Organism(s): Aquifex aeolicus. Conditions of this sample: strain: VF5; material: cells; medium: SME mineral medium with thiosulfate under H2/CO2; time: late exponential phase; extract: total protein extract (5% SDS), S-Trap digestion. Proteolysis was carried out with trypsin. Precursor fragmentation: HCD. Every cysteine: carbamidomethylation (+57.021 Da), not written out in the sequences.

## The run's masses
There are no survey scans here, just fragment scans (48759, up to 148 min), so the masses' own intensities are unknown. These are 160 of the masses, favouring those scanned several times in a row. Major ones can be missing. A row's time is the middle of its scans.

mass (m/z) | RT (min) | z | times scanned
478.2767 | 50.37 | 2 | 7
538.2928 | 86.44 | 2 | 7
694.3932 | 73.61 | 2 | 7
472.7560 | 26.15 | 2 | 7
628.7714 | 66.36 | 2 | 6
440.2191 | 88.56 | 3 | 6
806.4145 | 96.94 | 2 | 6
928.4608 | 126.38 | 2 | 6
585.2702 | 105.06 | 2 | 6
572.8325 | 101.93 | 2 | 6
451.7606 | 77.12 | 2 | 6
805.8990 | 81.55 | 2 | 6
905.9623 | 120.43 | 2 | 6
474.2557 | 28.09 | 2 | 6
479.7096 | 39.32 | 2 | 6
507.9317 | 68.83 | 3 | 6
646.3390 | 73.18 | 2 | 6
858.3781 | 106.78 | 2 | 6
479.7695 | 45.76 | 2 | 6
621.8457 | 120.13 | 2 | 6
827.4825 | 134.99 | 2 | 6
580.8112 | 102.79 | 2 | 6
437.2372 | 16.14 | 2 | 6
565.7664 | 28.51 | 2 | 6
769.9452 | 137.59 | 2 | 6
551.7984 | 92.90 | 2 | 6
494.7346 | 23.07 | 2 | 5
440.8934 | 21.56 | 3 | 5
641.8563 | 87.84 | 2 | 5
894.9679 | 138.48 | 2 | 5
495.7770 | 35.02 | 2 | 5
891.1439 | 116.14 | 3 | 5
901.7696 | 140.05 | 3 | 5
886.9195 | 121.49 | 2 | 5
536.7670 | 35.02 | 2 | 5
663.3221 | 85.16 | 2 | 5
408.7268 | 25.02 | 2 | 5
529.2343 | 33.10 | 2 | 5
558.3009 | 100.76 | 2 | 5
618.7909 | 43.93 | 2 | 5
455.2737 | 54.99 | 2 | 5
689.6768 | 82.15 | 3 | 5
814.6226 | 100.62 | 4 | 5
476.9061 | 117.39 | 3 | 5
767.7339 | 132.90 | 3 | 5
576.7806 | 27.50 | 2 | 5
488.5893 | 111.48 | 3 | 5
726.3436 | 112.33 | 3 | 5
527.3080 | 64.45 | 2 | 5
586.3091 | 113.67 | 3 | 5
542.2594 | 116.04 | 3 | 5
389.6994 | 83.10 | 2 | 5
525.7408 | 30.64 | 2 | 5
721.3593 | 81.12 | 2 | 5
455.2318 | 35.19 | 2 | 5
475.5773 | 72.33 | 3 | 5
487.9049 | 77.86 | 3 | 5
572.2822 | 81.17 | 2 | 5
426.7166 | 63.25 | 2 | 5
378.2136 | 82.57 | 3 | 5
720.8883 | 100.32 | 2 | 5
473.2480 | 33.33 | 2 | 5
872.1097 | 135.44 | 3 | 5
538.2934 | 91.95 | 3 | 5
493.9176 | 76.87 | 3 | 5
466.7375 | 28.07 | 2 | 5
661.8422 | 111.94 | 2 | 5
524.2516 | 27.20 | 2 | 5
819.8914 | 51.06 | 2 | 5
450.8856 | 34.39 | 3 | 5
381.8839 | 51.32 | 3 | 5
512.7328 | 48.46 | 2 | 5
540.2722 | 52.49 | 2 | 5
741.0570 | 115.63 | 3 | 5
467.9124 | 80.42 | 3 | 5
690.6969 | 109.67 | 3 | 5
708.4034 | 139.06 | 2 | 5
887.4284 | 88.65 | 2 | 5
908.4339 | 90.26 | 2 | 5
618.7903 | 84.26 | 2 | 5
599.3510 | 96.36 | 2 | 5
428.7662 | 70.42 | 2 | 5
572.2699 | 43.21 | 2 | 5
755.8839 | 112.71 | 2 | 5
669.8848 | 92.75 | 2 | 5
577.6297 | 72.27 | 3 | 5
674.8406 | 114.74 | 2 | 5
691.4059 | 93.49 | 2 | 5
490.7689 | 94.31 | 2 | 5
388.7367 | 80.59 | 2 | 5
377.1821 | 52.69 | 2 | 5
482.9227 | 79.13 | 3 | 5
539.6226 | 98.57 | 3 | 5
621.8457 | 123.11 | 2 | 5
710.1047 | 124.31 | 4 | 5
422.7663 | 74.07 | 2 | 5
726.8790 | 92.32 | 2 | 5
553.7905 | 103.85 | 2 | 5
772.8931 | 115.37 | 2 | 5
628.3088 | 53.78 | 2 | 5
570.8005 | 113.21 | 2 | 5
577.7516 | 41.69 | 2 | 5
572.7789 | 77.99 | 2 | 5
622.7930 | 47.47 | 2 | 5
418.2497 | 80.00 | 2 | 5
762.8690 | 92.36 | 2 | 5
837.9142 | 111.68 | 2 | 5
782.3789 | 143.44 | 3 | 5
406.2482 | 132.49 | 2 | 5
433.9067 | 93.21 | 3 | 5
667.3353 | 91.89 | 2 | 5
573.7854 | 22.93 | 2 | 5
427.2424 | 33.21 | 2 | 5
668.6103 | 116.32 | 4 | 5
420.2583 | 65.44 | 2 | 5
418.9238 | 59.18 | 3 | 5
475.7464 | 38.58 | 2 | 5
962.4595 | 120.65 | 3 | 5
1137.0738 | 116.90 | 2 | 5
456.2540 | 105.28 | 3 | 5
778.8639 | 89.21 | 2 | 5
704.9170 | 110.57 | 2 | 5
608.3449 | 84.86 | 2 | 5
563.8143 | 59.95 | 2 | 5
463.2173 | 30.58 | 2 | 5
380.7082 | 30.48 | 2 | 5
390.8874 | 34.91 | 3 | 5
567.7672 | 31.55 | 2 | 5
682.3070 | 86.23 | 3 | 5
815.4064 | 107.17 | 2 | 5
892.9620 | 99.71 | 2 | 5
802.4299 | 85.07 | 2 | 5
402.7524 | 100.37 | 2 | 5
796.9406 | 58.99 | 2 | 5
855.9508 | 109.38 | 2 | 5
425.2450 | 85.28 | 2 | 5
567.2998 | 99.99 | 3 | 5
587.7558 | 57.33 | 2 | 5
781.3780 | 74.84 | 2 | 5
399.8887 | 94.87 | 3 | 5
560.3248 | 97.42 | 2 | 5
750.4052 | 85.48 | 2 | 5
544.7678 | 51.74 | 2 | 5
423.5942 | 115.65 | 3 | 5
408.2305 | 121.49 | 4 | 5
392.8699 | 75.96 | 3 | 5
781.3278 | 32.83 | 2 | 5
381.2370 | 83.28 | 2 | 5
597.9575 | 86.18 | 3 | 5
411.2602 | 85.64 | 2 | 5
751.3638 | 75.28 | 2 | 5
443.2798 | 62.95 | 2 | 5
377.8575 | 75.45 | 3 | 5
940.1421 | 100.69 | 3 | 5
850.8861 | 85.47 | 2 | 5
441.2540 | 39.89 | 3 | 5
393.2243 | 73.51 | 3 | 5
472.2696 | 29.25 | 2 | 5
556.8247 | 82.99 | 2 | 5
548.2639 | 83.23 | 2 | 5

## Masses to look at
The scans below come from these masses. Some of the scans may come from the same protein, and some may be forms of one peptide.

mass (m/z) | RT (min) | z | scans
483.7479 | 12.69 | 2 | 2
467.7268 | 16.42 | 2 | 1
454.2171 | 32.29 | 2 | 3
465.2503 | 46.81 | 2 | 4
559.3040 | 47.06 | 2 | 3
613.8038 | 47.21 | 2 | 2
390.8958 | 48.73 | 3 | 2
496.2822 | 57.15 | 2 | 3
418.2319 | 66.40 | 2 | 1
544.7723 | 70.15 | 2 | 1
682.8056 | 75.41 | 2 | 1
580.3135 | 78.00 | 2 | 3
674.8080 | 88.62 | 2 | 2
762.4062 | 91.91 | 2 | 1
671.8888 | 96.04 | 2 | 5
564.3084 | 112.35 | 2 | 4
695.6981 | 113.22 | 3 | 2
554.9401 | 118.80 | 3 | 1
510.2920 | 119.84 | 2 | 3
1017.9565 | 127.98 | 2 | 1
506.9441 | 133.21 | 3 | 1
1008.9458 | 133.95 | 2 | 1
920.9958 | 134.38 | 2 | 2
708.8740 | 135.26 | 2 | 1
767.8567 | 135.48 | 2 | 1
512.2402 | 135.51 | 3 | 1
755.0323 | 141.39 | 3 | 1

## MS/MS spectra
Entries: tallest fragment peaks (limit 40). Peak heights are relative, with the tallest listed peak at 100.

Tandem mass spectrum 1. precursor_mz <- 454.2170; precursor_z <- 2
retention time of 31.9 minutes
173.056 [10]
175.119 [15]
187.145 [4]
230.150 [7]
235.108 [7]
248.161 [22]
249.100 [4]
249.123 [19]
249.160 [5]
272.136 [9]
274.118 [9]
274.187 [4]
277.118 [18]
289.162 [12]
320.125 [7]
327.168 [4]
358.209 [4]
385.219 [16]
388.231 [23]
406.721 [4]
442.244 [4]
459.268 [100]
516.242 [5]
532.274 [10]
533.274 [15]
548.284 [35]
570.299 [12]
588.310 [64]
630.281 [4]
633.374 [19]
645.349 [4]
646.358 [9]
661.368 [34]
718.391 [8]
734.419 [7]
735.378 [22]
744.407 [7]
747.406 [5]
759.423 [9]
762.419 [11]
Annotation: {"459.268": "y4", "588.310": "y5", "388.231": "y3", "735.378": "y6", "249.123": "int FE-CO", "277.118": "int FE", "175.119": "y1", "289.162": "y2", "570.299": "y5-H2O", "173.056": "b2", "272.136": "y2-NH3", "320.125": "b3", "442.244": "y4-NH3"}
Putative IDs: {"GDFEAVNR": "very high"}
Source protein: 2-isopropylmalate synthase (leuA, O67862)
Probably co-isolated: RLDYITK [z=2] - y2 248.161, b3 385.219, b4 548.284, b5 661.368, b6 762.419

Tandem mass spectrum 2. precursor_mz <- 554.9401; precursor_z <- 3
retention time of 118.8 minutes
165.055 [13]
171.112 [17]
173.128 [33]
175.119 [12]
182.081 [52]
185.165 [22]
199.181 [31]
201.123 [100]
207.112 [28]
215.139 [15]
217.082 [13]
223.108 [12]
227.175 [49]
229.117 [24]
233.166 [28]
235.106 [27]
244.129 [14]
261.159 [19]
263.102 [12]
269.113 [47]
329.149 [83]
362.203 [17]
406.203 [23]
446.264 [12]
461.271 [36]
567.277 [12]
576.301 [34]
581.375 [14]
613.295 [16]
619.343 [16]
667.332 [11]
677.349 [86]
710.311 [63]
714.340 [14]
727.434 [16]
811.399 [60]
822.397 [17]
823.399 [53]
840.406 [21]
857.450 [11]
Annotation: {"677.349": "y6", "710.311": "b6", "823.399": "b7", "461.271": "y4", "576.301": "y5", "840.406": "y7", "822.397": "y7-H2O", "362.203": "y3", "244.129": "b2"}
Putative IDs: {"KDFFGDLYTDVNTK": "very high"}
Source protein: 2-isopropylmalate synthase (leuA, O67862)

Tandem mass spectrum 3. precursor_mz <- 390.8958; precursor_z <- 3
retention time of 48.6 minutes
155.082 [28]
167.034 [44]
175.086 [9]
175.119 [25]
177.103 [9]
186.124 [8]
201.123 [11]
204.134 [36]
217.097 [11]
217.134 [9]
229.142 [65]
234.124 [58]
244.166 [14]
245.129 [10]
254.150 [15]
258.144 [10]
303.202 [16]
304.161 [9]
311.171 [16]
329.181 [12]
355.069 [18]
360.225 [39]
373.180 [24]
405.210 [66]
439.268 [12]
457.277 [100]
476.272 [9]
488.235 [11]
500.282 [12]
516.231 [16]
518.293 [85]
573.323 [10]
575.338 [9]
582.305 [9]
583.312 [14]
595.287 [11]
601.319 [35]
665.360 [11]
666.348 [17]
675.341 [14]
Annotation: {"457.277": "y5", "229.142": "y5++", "360.225": "y4", "204.134": "y2", "601.319": "b5", "303.202": "y3", "311.171": "int PGVG", "254.150": "int PGV", "583.312": "b5-H2O", "488.235": "int KETE", "573.323": "a5", "186.124": "y2-H2O"}
Putative IDs: {"IKETELPGVGK": "very high"}
Source protein: RCK C-terminal domain-containing protein (aq_2028, O67822)

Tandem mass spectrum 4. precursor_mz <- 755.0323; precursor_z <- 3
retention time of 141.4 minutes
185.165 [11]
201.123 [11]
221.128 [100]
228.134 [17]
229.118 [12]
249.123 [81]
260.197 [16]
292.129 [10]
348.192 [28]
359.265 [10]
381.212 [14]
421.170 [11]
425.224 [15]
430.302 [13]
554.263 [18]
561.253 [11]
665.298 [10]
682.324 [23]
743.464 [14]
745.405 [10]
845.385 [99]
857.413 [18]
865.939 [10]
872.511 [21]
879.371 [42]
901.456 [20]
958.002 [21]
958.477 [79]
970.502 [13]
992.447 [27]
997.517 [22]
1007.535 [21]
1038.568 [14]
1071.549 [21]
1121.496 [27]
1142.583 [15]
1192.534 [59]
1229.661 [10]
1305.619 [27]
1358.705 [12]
Annotation: {"845.385": "y6", "958.477": "y7", "1192.534": "b10", "879.371": "b7", "992.447": "b8", "1121.496": "b9", "1305.619": "b11", "682.324": "y5", "1071.549": "y8", "554.263": "y4", "1142.583": "y9", "425.224": "y3", "229.118": "int EV", "201.123": "int EV-CO", "421.170": "int YQE", "561.253": "b9++", "665.298": "y5-NH3", "292.129": "int YQ"}
Putative IDs: {"KEVYDEDLEALIYQEFMK": "very high"}
Source protein: 2-isopropylmalate synthase (leuA, O67862)
Probably co-isolated: TFVLADEKEDELEDVVAVLK [z=3] - b2 249.123, y2 260.197, b3 348.192, y3 359.265, y4 430.302, y7 743.464, y8 872.511, y11 1229.661, y12 1358.705

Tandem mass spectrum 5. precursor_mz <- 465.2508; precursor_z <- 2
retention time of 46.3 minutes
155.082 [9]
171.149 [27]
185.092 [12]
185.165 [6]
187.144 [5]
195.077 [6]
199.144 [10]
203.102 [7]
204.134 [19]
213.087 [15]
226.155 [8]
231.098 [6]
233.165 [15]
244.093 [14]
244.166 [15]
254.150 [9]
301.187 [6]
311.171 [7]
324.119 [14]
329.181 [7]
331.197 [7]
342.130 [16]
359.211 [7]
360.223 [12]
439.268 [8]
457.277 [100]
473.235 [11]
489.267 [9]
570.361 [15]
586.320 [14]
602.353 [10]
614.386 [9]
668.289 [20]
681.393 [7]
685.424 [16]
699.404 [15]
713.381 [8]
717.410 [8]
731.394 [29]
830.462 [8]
Relative to scan 3, this peptide measures about 241.18 Da lighter. Recurring here: that scan's y2, y4 and y5.
Annotation: {"457.277": "y5", "204.134": "y2", "342.130": "b3-H2O", "699.404": "y7", "570.361": "y6", "213.087": "b2-H2O", "360.223": "y4", "254.150": "int PGV", "203.102": "a2", "311.171": "int PGVG", "681.393": "y7-H2O", "231.098": "b2"}
Putative IDs: {"ETELPGVGK": "very high"}
Source protein: RCK C-terminal domain-containing protein (aq_2028, O67822)

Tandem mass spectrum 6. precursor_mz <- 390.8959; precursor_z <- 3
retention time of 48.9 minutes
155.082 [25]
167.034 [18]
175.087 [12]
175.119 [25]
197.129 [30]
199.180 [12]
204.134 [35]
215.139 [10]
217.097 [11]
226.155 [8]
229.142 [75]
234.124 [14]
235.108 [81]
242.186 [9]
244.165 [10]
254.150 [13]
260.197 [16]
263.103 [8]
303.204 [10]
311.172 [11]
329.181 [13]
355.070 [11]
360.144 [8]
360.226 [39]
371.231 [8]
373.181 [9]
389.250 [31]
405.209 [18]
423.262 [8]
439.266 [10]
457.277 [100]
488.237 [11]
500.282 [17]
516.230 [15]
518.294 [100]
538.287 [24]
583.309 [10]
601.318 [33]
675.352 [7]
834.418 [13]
Same precursor as scan 3 and at about the same time. Recurring here: scan 3's b5, y2, y3, y4, y5 and y5++.
Annotation: {"457.277": "y5", "229.142": "y5++", "360.226": "y4", "204.134": "y2", "601.318": "b5", "254.150": "int PGV", "311.172": "int PGVG", "488.237": "int KETE", "583.309": "b5-H2O", "303.204": "y3", "242.186": "b2", "371.231": "b3"}
Putative IDs: {"IKETELPGVGK": "very high"}
Source protein: RCK C-terminal domain-containing protein (aq_2028, O67822)

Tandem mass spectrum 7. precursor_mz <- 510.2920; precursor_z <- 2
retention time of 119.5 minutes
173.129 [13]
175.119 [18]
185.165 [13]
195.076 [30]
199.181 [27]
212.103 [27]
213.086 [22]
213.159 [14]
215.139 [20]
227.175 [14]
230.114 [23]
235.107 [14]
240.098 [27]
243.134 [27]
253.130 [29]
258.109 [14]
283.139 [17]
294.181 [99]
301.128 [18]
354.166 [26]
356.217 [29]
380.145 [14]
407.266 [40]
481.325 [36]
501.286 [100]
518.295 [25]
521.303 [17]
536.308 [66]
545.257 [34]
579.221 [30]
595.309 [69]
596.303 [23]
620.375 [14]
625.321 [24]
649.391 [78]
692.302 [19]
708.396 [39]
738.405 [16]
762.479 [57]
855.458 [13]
Annotation: {"501.286": "parent-H2O++", "649.391": "y5", "536.308": "y4", "762.479": "y6", "243.134": "y2-H2O", "240.098": "b2-H2O", "354.166": "b3-NH3", "518.295": "y4-H2O", "230.114": "a2", "258.109": "b2"}
Putative IDs: {"EQLIKFLE": "moderate"}
Source protein: RCK C-terminal domain-containing protein (aq_2028, O67822), if the peptide is right

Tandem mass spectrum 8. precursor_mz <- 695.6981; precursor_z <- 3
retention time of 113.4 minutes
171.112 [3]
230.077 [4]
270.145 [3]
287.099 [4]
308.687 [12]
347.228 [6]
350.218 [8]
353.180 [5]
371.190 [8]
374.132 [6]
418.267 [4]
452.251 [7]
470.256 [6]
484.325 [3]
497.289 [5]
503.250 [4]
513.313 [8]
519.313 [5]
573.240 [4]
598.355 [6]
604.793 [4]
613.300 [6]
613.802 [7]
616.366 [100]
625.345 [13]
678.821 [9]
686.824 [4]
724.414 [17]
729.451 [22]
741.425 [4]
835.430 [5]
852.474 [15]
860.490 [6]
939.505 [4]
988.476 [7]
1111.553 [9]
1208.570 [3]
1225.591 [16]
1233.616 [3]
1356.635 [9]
Annotation: {"616.366": "y6", "729.451": "y7", "724.414": "b6", "1225.591": "b11", "852.474": "b7", "625.345": "b5", "308.687": "y6++", "678.821": "b12++", "1356.635": "b12", "1111.553": "b10", "350.218": "b3", "371.190": "int PTAT", "613.802": "b11++ isotope", "347.228": "y3", "613.300": "b11++", "374.132": "int SGDN", "470.256": "b8++", "860.490": "y8", "598.355": "y6-H2O", "519.313": "y5", "497.289": "b4", "939.505": "b8", "418.267": "y4", "604.793": "b11-NH3++", "230.077": "int DN", "287.099": "int GDN", "1233.616": "y12", "270.145": "int PTA", "1208.570": "b11-NH3"}
Putative IDs: {"VLHFQVQSGDNMIPTATVK": "very high"}
Source protein: 2-isopropylmalate synthase (leuA, O67862)

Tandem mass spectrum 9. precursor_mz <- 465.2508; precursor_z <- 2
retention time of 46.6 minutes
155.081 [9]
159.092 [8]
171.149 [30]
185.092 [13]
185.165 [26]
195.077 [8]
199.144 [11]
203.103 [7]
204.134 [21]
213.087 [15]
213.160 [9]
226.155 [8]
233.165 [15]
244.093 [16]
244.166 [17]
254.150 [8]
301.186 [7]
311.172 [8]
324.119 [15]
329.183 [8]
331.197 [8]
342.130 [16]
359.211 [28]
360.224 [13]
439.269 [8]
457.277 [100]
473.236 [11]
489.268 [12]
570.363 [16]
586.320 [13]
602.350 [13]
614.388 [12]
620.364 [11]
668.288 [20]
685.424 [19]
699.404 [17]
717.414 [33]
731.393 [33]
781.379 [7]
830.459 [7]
Same precursor as scan 5 and at about the same time. Shared peaks include that scan's y2, y4, y5, y6 and y7.
Annotation: {"457.277": "y5", "204.134": "y2", "699.404": "y7", "570.363": "y6", "342.130": "b3-H2O", "213.087": "b2-H2O", "360.224": "y4", "254.150": "int PGV", "311.172": "int PGVG", "203.103": "a2"}
Putative IDs: {"ETELPGVGK": "very high"}
Source protein: RCK C-terminal domain-containing protein (aq_2028, O67822)

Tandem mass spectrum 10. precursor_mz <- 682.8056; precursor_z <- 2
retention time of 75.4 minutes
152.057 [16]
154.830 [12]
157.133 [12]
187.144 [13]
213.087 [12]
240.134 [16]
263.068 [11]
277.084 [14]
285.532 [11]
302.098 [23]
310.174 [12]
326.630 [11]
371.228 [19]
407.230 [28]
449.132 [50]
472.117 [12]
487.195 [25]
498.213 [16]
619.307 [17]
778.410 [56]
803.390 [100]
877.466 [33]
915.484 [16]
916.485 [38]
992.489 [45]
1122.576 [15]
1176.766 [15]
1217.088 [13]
Annotation: {"803.390": "y7", "449.132": "b4", "916.485": "y8", "407.230": "y3", "302.098": "b3", "619.307": "y5", "277.084": "int EM[+15.9949]", "310.174": "y2", "213.087": "int PD"}
Putative IDs: {"DGEM[+15.9949]IPSPDPYK": "very high"}
Source protein: RCK C-terminal domain-containing protein (aq_2028, O67822)

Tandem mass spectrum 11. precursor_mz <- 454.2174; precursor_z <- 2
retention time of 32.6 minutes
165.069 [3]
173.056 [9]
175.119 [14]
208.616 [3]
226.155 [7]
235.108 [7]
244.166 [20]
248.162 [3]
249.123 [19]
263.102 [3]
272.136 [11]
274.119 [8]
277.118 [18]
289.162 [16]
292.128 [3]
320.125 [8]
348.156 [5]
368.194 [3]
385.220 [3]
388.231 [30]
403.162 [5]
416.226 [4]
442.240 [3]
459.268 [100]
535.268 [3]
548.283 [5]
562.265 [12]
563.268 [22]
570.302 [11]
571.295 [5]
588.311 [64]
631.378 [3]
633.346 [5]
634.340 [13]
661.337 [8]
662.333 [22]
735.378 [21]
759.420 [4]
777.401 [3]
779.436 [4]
The same precursor as scan 1. Recurring here: that scan's b2, b3, y1, y2, y3, y4, y5 and y6.
Annotation: {"459.268": "y4", "588.311": "y5", "388.231": "y3", "735.378": "y6", "249.123": "int FE-CO", "277.118": "int FE", "289.162": "y2", "175.119": "y1", "570.302": "y5-H2O", "272.136": "y2-NH3", "173.056": "b2", "320.125": "b3", "235.108": "int DF-CO", "348.156": "int FEA", "442.240": "y4-NH3", "292.128": "a3", "368.194": "y6++", "263.102": "int DF"}
Putative IDs: {"GDFEAVNR": "very high"}
Source protein: 2-isopropylmalate synthase (leuA, O67862)

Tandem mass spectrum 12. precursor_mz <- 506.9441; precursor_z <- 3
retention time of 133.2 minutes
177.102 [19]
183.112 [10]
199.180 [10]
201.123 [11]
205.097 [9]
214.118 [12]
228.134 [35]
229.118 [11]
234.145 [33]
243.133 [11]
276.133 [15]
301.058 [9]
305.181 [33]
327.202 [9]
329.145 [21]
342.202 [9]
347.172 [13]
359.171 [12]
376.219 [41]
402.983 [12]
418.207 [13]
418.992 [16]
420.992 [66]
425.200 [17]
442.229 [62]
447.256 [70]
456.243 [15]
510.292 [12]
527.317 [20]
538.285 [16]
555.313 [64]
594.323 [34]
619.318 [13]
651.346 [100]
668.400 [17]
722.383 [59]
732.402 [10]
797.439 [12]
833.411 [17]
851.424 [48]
Annotation: {"651.346": "y7", "447.256": "y5", "555.313": "b5", "442.229": "b4", "722.383": "y8", "851.424": "y9", "376.219": "y4", "228.134": "b2", "594.323": "y6", "305.181": "y3", "234.145": "y2", "329.145": "int NVD", "527.317": "a5", "177.102": "int GF-CO", "668.400": "b6", "833.411": "y9-H2O", "425.200": "b4-NH3", "538.285": "b5-NH3", "276.133": "int AGF", "347.172": "int AGFA", "797.439": "b7", "214.118": "int NV", "229.118": "int DI", "243.133": "int IE", "201.123": "int DI-CO", "327.202": "b3", "342.202": "int DII", "205.097": "int GF"}
Putative IDs: {"LNVDIIEAGFAAASK": "very high"}
Source protein: 2-isopropylmalate synthase (leuA, O67862)

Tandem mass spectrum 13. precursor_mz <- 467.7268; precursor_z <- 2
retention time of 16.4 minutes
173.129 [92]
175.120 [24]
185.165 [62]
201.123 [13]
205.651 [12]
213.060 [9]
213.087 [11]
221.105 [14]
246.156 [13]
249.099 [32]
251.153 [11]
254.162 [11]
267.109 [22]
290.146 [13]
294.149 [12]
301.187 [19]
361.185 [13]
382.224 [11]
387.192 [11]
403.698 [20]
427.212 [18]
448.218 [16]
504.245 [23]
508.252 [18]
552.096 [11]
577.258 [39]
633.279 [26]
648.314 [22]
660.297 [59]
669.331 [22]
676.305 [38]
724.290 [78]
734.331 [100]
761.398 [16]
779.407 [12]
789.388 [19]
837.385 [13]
Annotation: {"734.331": "y6", "173.129": "a2", "633.279": "y5", "175.120": "y1", "504.245": "y4", "246.156": "y2", "201.123": "b2"}
Putative IDs: {"SLTEEEAR": "very high"}
Source protein: RCK C-terminal domain-containing protein (aq_2028, O67822)

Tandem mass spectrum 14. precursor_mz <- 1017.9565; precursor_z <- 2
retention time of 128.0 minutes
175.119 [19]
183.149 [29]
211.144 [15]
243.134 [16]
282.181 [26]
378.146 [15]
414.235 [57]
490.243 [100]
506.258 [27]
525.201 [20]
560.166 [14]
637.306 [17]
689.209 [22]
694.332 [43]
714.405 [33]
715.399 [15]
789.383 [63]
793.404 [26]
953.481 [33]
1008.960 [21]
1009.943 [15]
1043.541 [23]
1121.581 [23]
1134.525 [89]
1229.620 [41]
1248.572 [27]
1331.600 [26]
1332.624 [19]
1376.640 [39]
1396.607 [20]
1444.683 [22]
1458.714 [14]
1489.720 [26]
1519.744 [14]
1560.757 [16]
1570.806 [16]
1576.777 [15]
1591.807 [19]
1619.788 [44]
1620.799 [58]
Annotation: {"490.243": "y4", "1134.525": "y10", "694.332": "y6", "1248.572": "y11", "793.404": "y7", "1331.600": "y12-CH4SO", "1444.683": "y13-CH4SO", "525.201": "b4", "175.119": "y1", "637.306": "y5", "378.146": "b3-H2O"}
Putative IDs: {"MTYEIM[+15.9949]NPEDVGFPMSR selected as M+2": "high"}
Source protein: 2-isopropylmalate synthase (leuA, O67862)

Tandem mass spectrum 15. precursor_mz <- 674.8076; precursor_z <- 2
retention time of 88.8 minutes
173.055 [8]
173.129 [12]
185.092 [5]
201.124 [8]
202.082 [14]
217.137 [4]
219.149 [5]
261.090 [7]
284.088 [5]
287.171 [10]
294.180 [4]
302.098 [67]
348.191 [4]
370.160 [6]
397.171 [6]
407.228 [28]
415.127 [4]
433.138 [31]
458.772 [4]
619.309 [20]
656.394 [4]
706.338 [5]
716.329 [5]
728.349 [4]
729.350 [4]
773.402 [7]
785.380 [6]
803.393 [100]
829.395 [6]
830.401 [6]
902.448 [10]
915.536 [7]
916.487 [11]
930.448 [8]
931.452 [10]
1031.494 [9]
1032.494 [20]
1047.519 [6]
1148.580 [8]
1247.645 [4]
Compared with scan 10, this peptide measures about 16.00 Da lighter. The peaks in common include scan 10's b3, y3, y5, y7 and y8. Shifted by that mass: scan 10's b4 to 433.138.
Annotation: {"803.393": "y7", "302.098": "b3", "433.138": "b4", "407.228": "y3", "619.309": "y5", "916.487": "y8", "173.055": "b2", "261.090": "int EM", "785.380": "y7-H2O", "1047.519": "y9", "397.171": "int PSPD", "185.092": "int PS", "706.338": "y6", "284.088": "b3-H2O", "415.127": "b4-H2O"}
Putative IDs: {"DGEMIPSPDPYK": "very high"}
Source protein: RCK C-terminal domain-containing protein (aq_2028, O67822)

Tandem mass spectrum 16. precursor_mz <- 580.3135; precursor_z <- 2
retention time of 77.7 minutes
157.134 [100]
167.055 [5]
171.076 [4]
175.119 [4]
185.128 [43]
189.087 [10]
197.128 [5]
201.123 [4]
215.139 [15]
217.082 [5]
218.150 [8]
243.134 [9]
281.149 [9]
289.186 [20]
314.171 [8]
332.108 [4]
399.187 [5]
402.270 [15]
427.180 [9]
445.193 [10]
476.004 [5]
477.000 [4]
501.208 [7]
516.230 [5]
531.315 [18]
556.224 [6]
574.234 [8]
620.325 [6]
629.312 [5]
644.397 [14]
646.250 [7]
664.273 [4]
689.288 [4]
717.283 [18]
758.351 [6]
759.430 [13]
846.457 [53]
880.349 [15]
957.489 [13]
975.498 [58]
Annotation: {"157.134": "a2", "975.498": "y9", "846.457": "y8", "185.128": "b2", "289.186": "y3", "531.315": "y5", "402.270": "y4", "215.139": "int LE-CO", "644.397": "y6", "957.489": "y9-H2O", "759.430": "y7", "445.193": "int LESD", "189.087": "int ES-CO", "243.134": "int LE", "218.150": "y2", "314.171": "b3", "758.351": "b7", "629.312": "b6", "516.230": "b5", "217.082": "int ES", "201.123": "y2-NH3", "332.108": "int ESD"}
Putative IDs: {"ALESDIEIAAK": "very high"}
Source protein: 2-isopropylmalate synthase (leuA, O67862)

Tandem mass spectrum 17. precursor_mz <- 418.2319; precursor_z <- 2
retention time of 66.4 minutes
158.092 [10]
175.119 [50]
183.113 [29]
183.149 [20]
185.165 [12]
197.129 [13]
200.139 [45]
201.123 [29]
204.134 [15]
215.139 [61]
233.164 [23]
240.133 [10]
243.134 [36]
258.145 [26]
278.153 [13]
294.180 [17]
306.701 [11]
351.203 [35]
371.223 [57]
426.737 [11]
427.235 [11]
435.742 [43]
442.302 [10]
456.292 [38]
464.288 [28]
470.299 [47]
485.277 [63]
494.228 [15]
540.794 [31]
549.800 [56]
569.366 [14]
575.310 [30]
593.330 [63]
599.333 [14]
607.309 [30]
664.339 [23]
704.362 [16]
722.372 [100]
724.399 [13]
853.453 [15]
Annotation: {"722.372": "y6", "593.330": "y5", "215.139": "a2", "243.134": "b2", "351.203": "y3", "464.288": "y4", "294.180": "y2", "704.362": "y6-H2O"}
Putative IDs: {"LEELGFK": "very high"}
Source protein: 2-isopropylmalate synthase (leuA, O67862)

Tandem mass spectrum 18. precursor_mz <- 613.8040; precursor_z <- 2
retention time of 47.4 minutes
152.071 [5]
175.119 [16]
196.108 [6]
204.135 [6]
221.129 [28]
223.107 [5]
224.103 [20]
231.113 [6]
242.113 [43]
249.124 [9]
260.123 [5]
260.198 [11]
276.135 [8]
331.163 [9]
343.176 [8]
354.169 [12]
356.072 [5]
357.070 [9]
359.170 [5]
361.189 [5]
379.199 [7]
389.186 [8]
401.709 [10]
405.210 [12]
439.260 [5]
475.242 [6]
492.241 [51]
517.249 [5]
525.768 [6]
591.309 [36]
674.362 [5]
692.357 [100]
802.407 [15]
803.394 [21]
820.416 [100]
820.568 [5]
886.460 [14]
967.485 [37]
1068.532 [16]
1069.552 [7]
Annotation: {"820.416": "y7", "692.357": "y6", "492.241": "y4", "242.113": "b3-H2O", "967.485": "y8", "591.309": "y5", "221.129": "int TF-CO", "803.394": "y7-NH3", "175.119": "y1", "1068.532": "y9", "802.407": "y7-H2O", "405.210": "y3", "401.709": "y7-H2O++", "249.124": "int TF", "389.186": "b4-H2O", "276.135": "int FQ", "475.242": "y8-H2O++", "231.113": "int TF-H2O", "525.768": "y9-H2O++", "260.123": "b3"}
Putative IDs: {"GTTFQTVSTER": "very high"}
Source protein: RCK C-terminal domain-containing protein (aq_2028, O67822)

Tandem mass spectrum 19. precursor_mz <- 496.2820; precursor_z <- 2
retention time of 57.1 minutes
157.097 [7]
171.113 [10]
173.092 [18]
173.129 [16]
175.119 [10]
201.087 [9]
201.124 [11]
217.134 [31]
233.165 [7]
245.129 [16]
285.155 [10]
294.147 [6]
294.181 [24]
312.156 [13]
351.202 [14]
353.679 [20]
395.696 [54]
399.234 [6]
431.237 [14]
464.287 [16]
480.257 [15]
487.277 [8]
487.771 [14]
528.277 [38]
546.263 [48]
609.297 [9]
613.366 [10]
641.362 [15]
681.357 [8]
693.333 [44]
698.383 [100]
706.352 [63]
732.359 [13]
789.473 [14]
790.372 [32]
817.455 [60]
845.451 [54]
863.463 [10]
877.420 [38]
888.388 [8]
Relative to scan 17, this peptide measures about 156.10 Da heavier. The peaks in common include scan 17's y2, y3 and y4. Shifted by that mass: that scan's b2 to 399.234 (b3 here).
Annotation: {"698.383": "b6", "817.455": "a7", "845.451": "b7", "528.277": "b4", "294.181": "y2", "464.287": "y4", "641.362": "b5", "487.771": "parent-NH3++", "351.202": "y3", "613.366": "a5", "487.277": "parent-H2O++", "681.357": "b6-NH3", "399.234": "b3"}
Putative IDs: {"RLEELGFK": "very high"}
Source protein: 2-isopropylmalate synthase (leuA, O67862)
Probably co-isolated: ISPFDANAR [z=2] - y1 175.119, b2 201.124, y4 431.237, y5 546.263, y6 693.333, y8 877.420

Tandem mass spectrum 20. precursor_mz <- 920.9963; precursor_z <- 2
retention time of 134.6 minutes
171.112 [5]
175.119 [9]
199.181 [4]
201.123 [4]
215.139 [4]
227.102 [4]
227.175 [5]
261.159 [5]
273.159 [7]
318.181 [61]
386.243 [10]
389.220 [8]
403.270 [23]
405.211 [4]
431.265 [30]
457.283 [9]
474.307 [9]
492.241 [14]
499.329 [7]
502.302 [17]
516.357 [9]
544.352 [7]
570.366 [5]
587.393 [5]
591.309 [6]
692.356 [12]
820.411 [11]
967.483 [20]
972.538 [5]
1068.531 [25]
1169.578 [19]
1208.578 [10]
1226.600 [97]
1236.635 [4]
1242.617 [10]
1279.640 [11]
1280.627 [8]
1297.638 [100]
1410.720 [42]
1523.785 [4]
Against scan 18, this peptide measures about 614.38 Da heavier. Shared peaks include that scan's y1, y3, y4, y5, y6, y7, y8 and y9.
Annotation: {"1297.638": "y12", "1226.600": "y11", "318.181": "b3", "1410.720": "y13", "431.265": "b4", "1068.531": "y9", "403.270": "a4", "967.483": "y8", "1169.578": "y10", "492.241": "y4", "692.356": "y6", "820.411": "y7", "175.119": "y1", "516.357": "a5", "544.352": "b5", "591.309": "y5", "261.159": "int FL", "227.175": "int LL", "171.112": "b2", "199.181": "int LL-CO", "201.123": "int TV", "405.211": "y3"}
Putative IDs: {"LGFLLAGTTFQTVSTER": "very high"}
Source protein: RCK C-terminal domain-containing protein (aq_2028, O67822)

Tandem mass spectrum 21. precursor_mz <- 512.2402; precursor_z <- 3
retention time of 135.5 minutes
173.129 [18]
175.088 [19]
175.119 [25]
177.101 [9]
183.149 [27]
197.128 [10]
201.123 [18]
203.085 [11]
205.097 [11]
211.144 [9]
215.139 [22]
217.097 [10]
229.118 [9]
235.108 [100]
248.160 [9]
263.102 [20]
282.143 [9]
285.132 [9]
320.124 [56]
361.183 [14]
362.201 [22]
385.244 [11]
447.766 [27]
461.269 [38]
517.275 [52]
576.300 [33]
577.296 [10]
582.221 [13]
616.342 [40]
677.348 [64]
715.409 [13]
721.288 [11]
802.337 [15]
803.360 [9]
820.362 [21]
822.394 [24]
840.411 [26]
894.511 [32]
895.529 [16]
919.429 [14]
Relative to scan 2, the neutral mass is about 128.10 Da lighter. The peaks in common include that scan's y3, y4, y5, y6 and y7. Moved by the same mass: that scan's b6 to 582.221 (b5 here).
Annotation: {"235.108": "a2", "677.348": "y6", "320.124": "int FGD", "461.269": "y4", "576.300": "y5", "840.411": "y7", "822.394": "y7-H2O", "362.201": "y3", "263.102": "b2", "582.221": "b5", "248.160": "y2"}
Putative IDs: {"DFFGDLYTDVNTK": "very high"}
Source protein: 2-isopropylmalate synthase (leuA, O67862)

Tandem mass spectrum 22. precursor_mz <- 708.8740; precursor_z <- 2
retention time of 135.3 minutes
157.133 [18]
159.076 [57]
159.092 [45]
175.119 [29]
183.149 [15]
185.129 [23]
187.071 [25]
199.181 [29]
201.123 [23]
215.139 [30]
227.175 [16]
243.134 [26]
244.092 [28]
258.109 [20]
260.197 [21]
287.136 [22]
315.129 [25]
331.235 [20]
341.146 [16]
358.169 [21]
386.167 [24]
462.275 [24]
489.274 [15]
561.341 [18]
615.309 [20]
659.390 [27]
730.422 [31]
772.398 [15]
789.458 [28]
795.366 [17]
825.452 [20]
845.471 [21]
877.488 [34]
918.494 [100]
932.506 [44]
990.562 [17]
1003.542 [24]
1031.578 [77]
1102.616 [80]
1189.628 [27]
Annotation: {"918.494": "y8", "1102.616": "y10", "1031.578": "y9", "244.092": "b3", "789.458": "y7", "315.129": "b4", "462.275": "y4", "386.167": "b5", "287.136": "a4", "358.169": "a5", "260.197": "y2", "331.235": "y3", "258.109": "int N[+0.9840]AA", "561.341": "y5"}
Putative IDs: {"AGN[+0.9840]AALEEVVMALK": "high"}
Source protein: 2-isopropylmalate synthase (leuA, O67862)

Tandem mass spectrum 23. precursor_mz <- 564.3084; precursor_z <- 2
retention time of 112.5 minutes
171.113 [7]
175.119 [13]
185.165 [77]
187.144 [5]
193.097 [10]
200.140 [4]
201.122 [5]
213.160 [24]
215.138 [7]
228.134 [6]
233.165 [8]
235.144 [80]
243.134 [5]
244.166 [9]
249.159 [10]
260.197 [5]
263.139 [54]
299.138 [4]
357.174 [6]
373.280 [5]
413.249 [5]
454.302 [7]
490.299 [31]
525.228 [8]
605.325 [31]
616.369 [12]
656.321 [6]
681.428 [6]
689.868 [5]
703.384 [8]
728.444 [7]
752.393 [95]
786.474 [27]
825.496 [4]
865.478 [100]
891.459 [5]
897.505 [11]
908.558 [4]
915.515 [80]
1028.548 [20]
Annotation: {"865.478": "y7", "752.393": "y6", "235.144": "a2", "263.139": "b2", "605.325": "y5", "490.299": "y4", "1028.548": "y8", "175.119": "y1", "215.138": "int TL", "187.144": "int TL-CO"}
Putative IDs: {"VYIFDTTLR": "very high"}
Source protein: 2-isopropylmalate synthase (leuA, O67862)
Probably co-isolated: VIEGINELLK [z=2] - b2 213.160, y2 260.197, y3 373.280, y5 616.369, y7 786.474, y8 915.515

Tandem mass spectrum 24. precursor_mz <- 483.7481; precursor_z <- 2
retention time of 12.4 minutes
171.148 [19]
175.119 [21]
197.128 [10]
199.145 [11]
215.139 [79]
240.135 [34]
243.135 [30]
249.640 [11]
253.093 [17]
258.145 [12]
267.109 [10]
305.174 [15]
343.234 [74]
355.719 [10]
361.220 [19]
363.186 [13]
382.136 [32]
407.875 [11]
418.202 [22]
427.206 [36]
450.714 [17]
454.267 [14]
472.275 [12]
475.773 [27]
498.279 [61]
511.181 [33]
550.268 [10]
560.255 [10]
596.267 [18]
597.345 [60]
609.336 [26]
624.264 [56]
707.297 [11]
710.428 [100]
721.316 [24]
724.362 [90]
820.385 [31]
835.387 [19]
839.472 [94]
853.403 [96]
Annotation: {"853.403": "y7", "724.362": "y6", "215.139": "a2", "343.234": "y3", "624.264": "b5", "427.206": "y7++", "511.181": "int EDHE", "382.136": "int EDH", "820.385": "b7", "243.135": "b2", "609.336": "y5", "721.316": "b6", "418.202": "y7-H2O++", "596.267": "a5", "253.093": "int DH", "305.174": "y5++", "454.267": "y4-H2O", "472.275": "y4", "197.128": "int PV", "267.109": "int HE"}
Putative IDs: {"IEDHEPVK": "very high"}
Source protein: 2-isopropylmalate synthase (leuA, O67862)
Probably co-isolated: KEIVHSVR [z=2] - y1 175.119, b2 258.145, y3 361.220, y4 498.279, y5 597.345, y6 710.428, y7 839.472

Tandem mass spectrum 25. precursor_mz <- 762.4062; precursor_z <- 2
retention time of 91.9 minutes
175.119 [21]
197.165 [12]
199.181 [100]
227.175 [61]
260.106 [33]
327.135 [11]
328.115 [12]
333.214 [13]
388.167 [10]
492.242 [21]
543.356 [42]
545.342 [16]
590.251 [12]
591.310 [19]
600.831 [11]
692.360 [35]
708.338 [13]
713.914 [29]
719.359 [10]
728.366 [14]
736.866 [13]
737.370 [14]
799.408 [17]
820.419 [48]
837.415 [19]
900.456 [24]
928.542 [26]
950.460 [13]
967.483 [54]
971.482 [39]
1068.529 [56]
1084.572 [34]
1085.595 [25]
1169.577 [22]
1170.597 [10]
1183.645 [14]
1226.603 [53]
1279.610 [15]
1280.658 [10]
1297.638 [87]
Compared with scan 18, this peptide measures about 297.20 Da heavier. Recurring here: that scan's y1, y4, y5, y6, y7, y8 and y9.
Annotation: {"199.181": "a2", "1297.638": "y12", "227.175": "b2", "1068.529": "y9", "967.483": "y8", "1226.603": "y11", "820.419": "y7", "692.360": "y6", "1169.577": "y10", "492.242": "y4", "175.119": "y1", "591.310": "y5", "1279.610": "y12-H2O", "950.460": "y8-NH3"}
Putative IDs: {"LLAGTTFQTVSTER": "very high"}
Source protein: RCK C-terminal domain-containing protein (aq_2028, O67822)

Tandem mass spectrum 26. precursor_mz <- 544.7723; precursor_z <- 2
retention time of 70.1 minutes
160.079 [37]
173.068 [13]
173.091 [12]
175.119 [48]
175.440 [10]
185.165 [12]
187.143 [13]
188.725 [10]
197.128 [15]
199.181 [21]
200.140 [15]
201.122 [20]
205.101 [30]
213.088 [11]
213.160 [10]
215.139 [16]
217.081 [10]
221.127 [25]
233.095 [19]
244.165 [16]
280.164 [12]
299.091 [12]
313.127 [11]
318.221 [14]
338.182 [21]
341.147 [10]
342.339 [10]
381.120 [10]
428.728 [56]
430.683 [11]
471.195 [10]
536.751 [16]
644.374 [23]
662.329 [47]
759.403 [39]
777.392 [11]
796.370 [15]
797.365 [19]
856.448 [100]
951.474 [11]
Annotation: {"856.448": "y7", "428.728": "y7++", "175.119": "y1", "759.403": "y6", "205.101": "a2", "644.374": "y5", "233.095": "b2", "341.147": "int PDQ"}
Putative IDs: {"MTPDQVLER": "high"}
Source protein: 2-isopropylmalate synthase (leuA, O67862)

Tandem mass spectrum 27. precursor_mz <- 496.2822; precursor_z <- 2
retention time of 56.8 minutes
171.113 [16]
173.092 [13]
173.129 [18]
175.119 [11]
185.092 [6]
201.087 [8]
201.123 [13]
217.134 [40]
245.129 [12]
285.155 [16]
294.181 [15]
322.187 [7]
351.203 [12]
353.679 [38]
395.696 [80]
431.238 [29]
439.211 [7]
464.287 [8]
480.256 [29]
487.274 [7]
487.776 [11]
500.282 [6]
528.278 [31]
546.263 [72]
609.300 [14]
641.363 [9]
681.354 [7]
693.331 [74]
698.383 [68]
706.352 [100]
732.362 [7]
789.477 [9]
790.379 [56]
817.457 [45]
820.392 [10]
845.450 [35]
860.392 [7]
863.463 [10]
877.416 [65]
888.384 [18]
Same precursor as scan 19 and at about the same time. Recurring here: scan 19's b4, b5, b6, b7, y2, y3 and y4.
Annotation: {"698.383": "b6", "817.457": "a7", "845.450": "b7", "528.278": "b4", "294.181": "y2", "351.203": "y3", "641.363": "b5", "464.287": "y4", "487.274": "parent-H2O++", "681.354": "b6-NH3", "500.282": "a4"}
Putative IDs: {"RLEELGFK": "very high"}
Source protein: 2-isopropylmalate synthase (leuA, O67862)
Probably co-isolated: ISPFDANAR [z=2] - y1 175.119, b2 201.123, y4 431.238, y5 546.263, y6 693.331, y7 790.379, y8 877.416

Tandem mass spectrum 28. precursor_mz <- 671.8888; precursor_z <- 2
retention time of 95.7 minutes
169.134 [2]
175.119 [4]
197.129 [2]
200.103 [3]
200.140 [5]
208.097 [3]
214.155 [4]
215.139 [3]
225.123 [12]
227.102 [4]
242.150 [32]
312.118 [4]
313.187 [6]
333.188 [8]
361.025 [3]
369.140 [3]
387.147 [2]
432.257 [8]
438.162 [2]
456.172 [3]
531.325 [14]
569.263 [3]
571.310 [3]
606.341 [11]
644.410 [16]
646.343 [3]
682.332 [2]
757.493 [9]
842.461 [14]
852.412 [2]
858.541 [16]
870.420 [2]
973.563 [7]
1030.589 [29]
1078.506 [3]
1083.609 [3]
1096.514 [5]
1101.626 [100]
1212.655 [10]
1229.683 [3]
Annotation: {"1101.626": "y11", "242.150": "b2", "1030.589": "y10", "644.410": "y6", "858.541": "y8", "531.325": "y5", "225.123": "b2-NH3", "606.341": "y12-H2O++", "1212.655": "y12-NH3", "757.493": "y7", "333.188": "y3", "432.257": "y4", "973.563": "y9", "313.187": "b3", "214.155": "a2", "175.119": "y1", "215.139": "int TL", "1083.609": "y11-H2O", "1229.683": "y12", "200.103": "int QA", "197.129": "int TL-H2O"}
Putative IDs: {"IQAGDTLIVVGTR": "very high"}
Source protein: RCK C-terminal domain-containing protein (aq_2028, O67822)

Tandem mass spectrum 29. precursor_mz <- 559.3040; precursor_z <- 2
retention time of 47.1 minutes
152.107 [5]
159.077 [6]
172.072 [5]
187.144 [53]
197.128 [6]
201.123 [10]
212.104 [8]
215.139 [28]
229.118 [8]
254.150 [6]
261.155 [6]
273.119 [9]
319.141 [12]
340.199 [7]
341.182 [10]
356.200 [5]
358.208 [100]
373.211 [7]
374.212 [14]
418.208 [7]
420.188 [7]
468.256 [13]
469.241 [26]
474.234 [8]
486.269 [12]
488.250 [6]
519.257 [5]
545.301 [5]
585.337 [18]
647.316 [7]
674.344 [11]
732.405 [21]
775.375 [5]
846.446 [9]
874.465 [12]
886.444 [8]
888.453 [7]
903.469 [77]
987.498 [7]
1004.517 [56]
Annotation: {"358.208": "y3", "903.469": "y8", "1004.517": "y9", "187.144": "a2", "215.139": "b2", "469.241": "y4-NH3", "732.405": "y6", "585.337": "y5", "468.256": "y4-H2O", "486.269": "y4", "319.141": "int GNF", "341.182": "y3-NH3", "273.119": "int TGN", "846.446": "y7", "886.444": "y8-NH3", "212.104": "int PN", "340.199": "y3-H2O", "987.498": "y9-NH3", "418.208": "int GNFV", "420.188": "int TGNF", "261.155": "y2", "159.077": "int TG", "254.150": "b3-H2O", "197.128": "b2-H2O", "172.072": "int GN"}
Putative IDs: {"ITGNFVQPNK": "very high"}
Source protein: 2-isopropylmalate synthase (leuA, O67862)

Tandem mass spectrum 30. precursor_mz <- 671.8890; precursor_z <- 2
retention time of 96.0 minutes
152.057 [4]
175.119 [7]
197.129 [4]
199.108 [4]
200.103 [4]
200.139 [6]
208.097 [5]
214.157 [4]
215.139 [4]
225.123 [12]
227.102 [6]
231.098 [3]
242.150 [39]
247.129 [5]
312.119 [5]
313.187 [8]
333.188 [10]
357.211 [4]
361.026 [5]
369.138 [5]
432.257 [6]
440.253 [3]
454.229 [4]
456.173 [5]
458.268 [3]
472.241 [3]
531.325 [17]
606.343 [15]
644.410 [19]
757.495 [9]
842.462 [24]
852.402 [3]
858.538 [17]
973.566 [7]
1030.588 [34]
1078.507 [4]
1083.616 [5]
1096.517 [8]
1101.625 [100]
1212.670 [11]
Same precursor as scan 28 and at about the same time. The peaks in common include that scan's y4, y5, y6, y7, y8, y9, y10 and y11.
Annotation: {"1101.625": "y11", "242.150": "b2", "1030.588": "y10", "644.410": "y6", "858.538": "y8", "531.325": "y5", "606.343": "y12-H2O++", "225.123": "b2-NH3", "333.188": "y3", "757.495": "y7", "313.187": "b3", "175.119": "y1", "973.566": "y9", "432.257": "y4", "1083.616": "y11-H2O", "214.157": "a2", "215.139": "int TL", "200.103": "int QA", "357.211": "int VVGT", "197.129": "int TL-H2O"}
Putative IDs: {"IQAGDTLIVVGTR": "very high"}
Source protein: RCK C-terminal domain-containing protein (aq_2028, O67822)

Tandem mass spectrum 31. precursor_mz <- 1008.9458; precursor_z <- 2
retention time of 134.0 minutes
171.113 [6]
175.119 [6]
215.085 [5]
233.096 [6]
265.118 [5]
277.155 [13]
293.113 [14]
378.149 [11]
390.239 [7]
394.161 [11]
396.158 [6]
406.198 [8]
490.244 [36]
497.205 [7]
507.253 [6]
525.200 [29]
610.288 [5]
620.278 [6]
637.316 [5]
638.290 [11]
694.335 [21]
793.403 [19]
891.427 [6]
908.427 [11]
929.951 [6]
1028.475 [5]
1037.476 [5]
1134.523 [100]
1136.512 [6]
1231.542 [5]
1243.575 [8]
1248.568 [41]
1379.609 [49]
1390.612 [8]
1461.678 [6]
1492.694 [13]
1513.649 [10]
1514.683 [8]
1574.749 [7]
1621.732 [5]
Annotation: {"1134.523": "y10", "1379.609": "y12", "1248.568": "y11", "490.244": "y4", "525.200": "b4", "694.335": "y6", "793.403": "y7", "293.113": "int YE", "1492.694": "y13", "638.290": "b5", "394.161": "int TYE", "378.149": "b3-H2O", "908.427": "y8", "406.198": "int YEI", "497.205": "a4", "233.096": "b2", "620.278": "b5-H2O", "175.119": "y1", "396.158": "b3", "1621.732": "y14", "265.118": "int TY", "610.288": "a5", "1231.542": "y11-NH3", "1037.476": "y9", "215.085": "b2-H2O", "637.316": "y5"}
Putative IDs: {"MTYEIMNPEDVGFPMSR": "very high"}
Source protein: 2-isopropylmalate synthase (leuA, O67862)

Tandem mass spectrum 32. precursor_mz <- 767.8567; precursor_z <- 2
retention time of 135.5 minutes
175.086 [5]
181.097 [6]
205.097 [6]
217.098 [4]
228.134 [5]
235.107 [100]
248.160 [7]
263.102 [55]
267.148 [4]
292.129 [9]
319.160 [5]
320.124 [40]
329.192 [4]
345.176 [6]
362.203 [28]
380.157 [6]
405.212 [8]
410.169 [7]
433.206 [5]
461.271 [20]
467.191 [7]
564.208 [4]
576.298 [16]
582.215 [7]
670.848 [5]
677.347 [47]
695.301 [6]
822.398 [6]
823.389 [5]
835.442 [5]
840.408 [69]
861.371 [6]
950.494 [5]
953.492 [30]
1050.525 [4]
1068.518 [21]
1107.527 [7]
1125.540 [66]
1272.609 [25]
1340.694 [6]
Same neutral mass as scan 21, at another charge and at about the same time. Recurring here: that scan's b2, b5, y2, y3, y4, y5, y6 and y7.
Annotation: {"235.107": "a2", "840.408": "y7", "1125.540": "y10", "263.102": "b2", "677.347": "y6", "320.124": "int FGD", "953.492": "y8", "362.203": "y3", "1272.609": "y11", "1068.518": "y9", "461.271": "y4", "576.298": "y5", "410.169": "b3", "248.160": "y2", "582.215": "b5", "1107.527": "y10-H2O", "467.191": "b4", "345.176": "y3-NH3", "205.097": "int FG", "822.398": "y7-H2O", "695.301": "b6", "433.206": "int FGDL", "823.389": "y7-NH3", "564.208": "b5-H2O"}
Putative IDs: {"DFFGDLYTDVNTK": "very high"}
Source protein: 2-isopropylmalate synthase (leuA, O67862)

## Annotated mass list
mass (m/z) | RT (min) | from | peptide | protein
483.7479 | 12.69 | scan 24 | IEDHEPVK | leuA
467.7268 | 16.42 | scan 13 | SLTEEEAR | RCK C-terminal domain-containing protein (O67822)
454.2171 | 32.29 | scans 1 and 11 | GDFEAVNR | leuA
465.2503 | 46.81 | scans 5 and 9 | ETELPGVGK | RCK C-terminal domain-containing protein (O67822)
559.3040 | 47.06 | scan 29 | ITGNFVQPNK | leuA
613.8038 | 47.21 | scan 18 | GTTFQTVSTER | RCK C-terminal domain-containing protein (O67822)
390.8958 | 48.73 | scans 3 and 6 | IKETELPGVGK | RCK C-terminal domain-containing protein (O67822)
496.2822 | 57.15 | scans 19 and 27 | RLEELGFK | leuA
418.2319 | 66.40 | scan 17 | LEELGFK | leuA
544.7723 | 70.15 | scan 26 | MTPDQVLER | leuA
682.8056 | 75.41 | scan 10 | DGEM[+15.9949]IPSPDPYK | RCK C-terminal domain-containing protein (O67822)
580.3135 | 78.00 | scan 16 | ALESDIEIAAK | leuA
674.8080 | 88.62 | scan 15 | DGEMIPSPDPYK | RCK C-terminal domain-containing protein (O67822)
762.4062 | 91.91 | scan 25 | LLAGTTFQTVSTER | RCK C-terminal domain-containing protein (O67822)
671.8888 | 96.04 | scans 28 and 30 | IQAGDTLIVVGTR | RCK C-terminal domain-containing protein (O67822)
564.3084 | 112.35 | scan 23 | VYIFDTTLR | leuA
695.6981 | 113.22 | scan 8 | VLHFQVQSGDNMIPTATVK | leuA
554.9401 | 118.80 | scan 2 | KDFFGDLYTDVNTK | leuA
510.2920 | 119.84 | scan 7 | EQLIKFLE (uncertain) | RCK C-terminal domain-containing protein (O67822), if the peptide is right
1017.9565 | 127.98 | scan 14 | MTYEIM[+15.9949]NPEDVGFPMSR selected as M+2 | leuA
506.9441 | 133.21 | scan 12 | LNVDIIEAGFAAASK | leuA
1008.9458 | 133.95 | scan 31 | MTYEIMNPEDVGFPMSR | leuA
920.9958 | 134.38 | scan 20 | LGFLLAGTTFQTVSTER | RCK C-terminal domain-containing protein (O67822)
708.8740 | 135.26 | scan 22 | AGN[+0.9840]AALEEVVMALK | leuA
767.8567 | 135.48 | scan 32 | DFFGDLYTDVNTK | leuA
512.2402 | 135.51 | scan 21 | DFFGDLYTDVNTK | leuA
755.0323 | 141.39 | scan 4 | KEVYDEDLEALIYQEFMK | leuA

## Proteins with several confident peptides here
- Scans 1, 2, 4, 8, 11, 12, 14, 16, 17, 19, 21, 22, 23, 24, 26, 27, 29, 31 and 32: 15 peptides of 2-isopropylmalate synthase (leuA, O67862). These scans cover residues 5-13, 38-60, 76-86, 113-121, 236-249, 252-265, 277-286, 310-326, 341-348 and 369-413 of its 520 residues.
- Scans 3, 5, 6, 9, 10, 13, 15, 18, 20, 25, 28 and 30: 8 peptides of RCK C-terminal domain-containing protein (aq_2028, O67822). These scans cover residues 9-19, 58-65, 67-83, 128-139 and 142-154 of its 169 residues. Scan 7 may belong here too.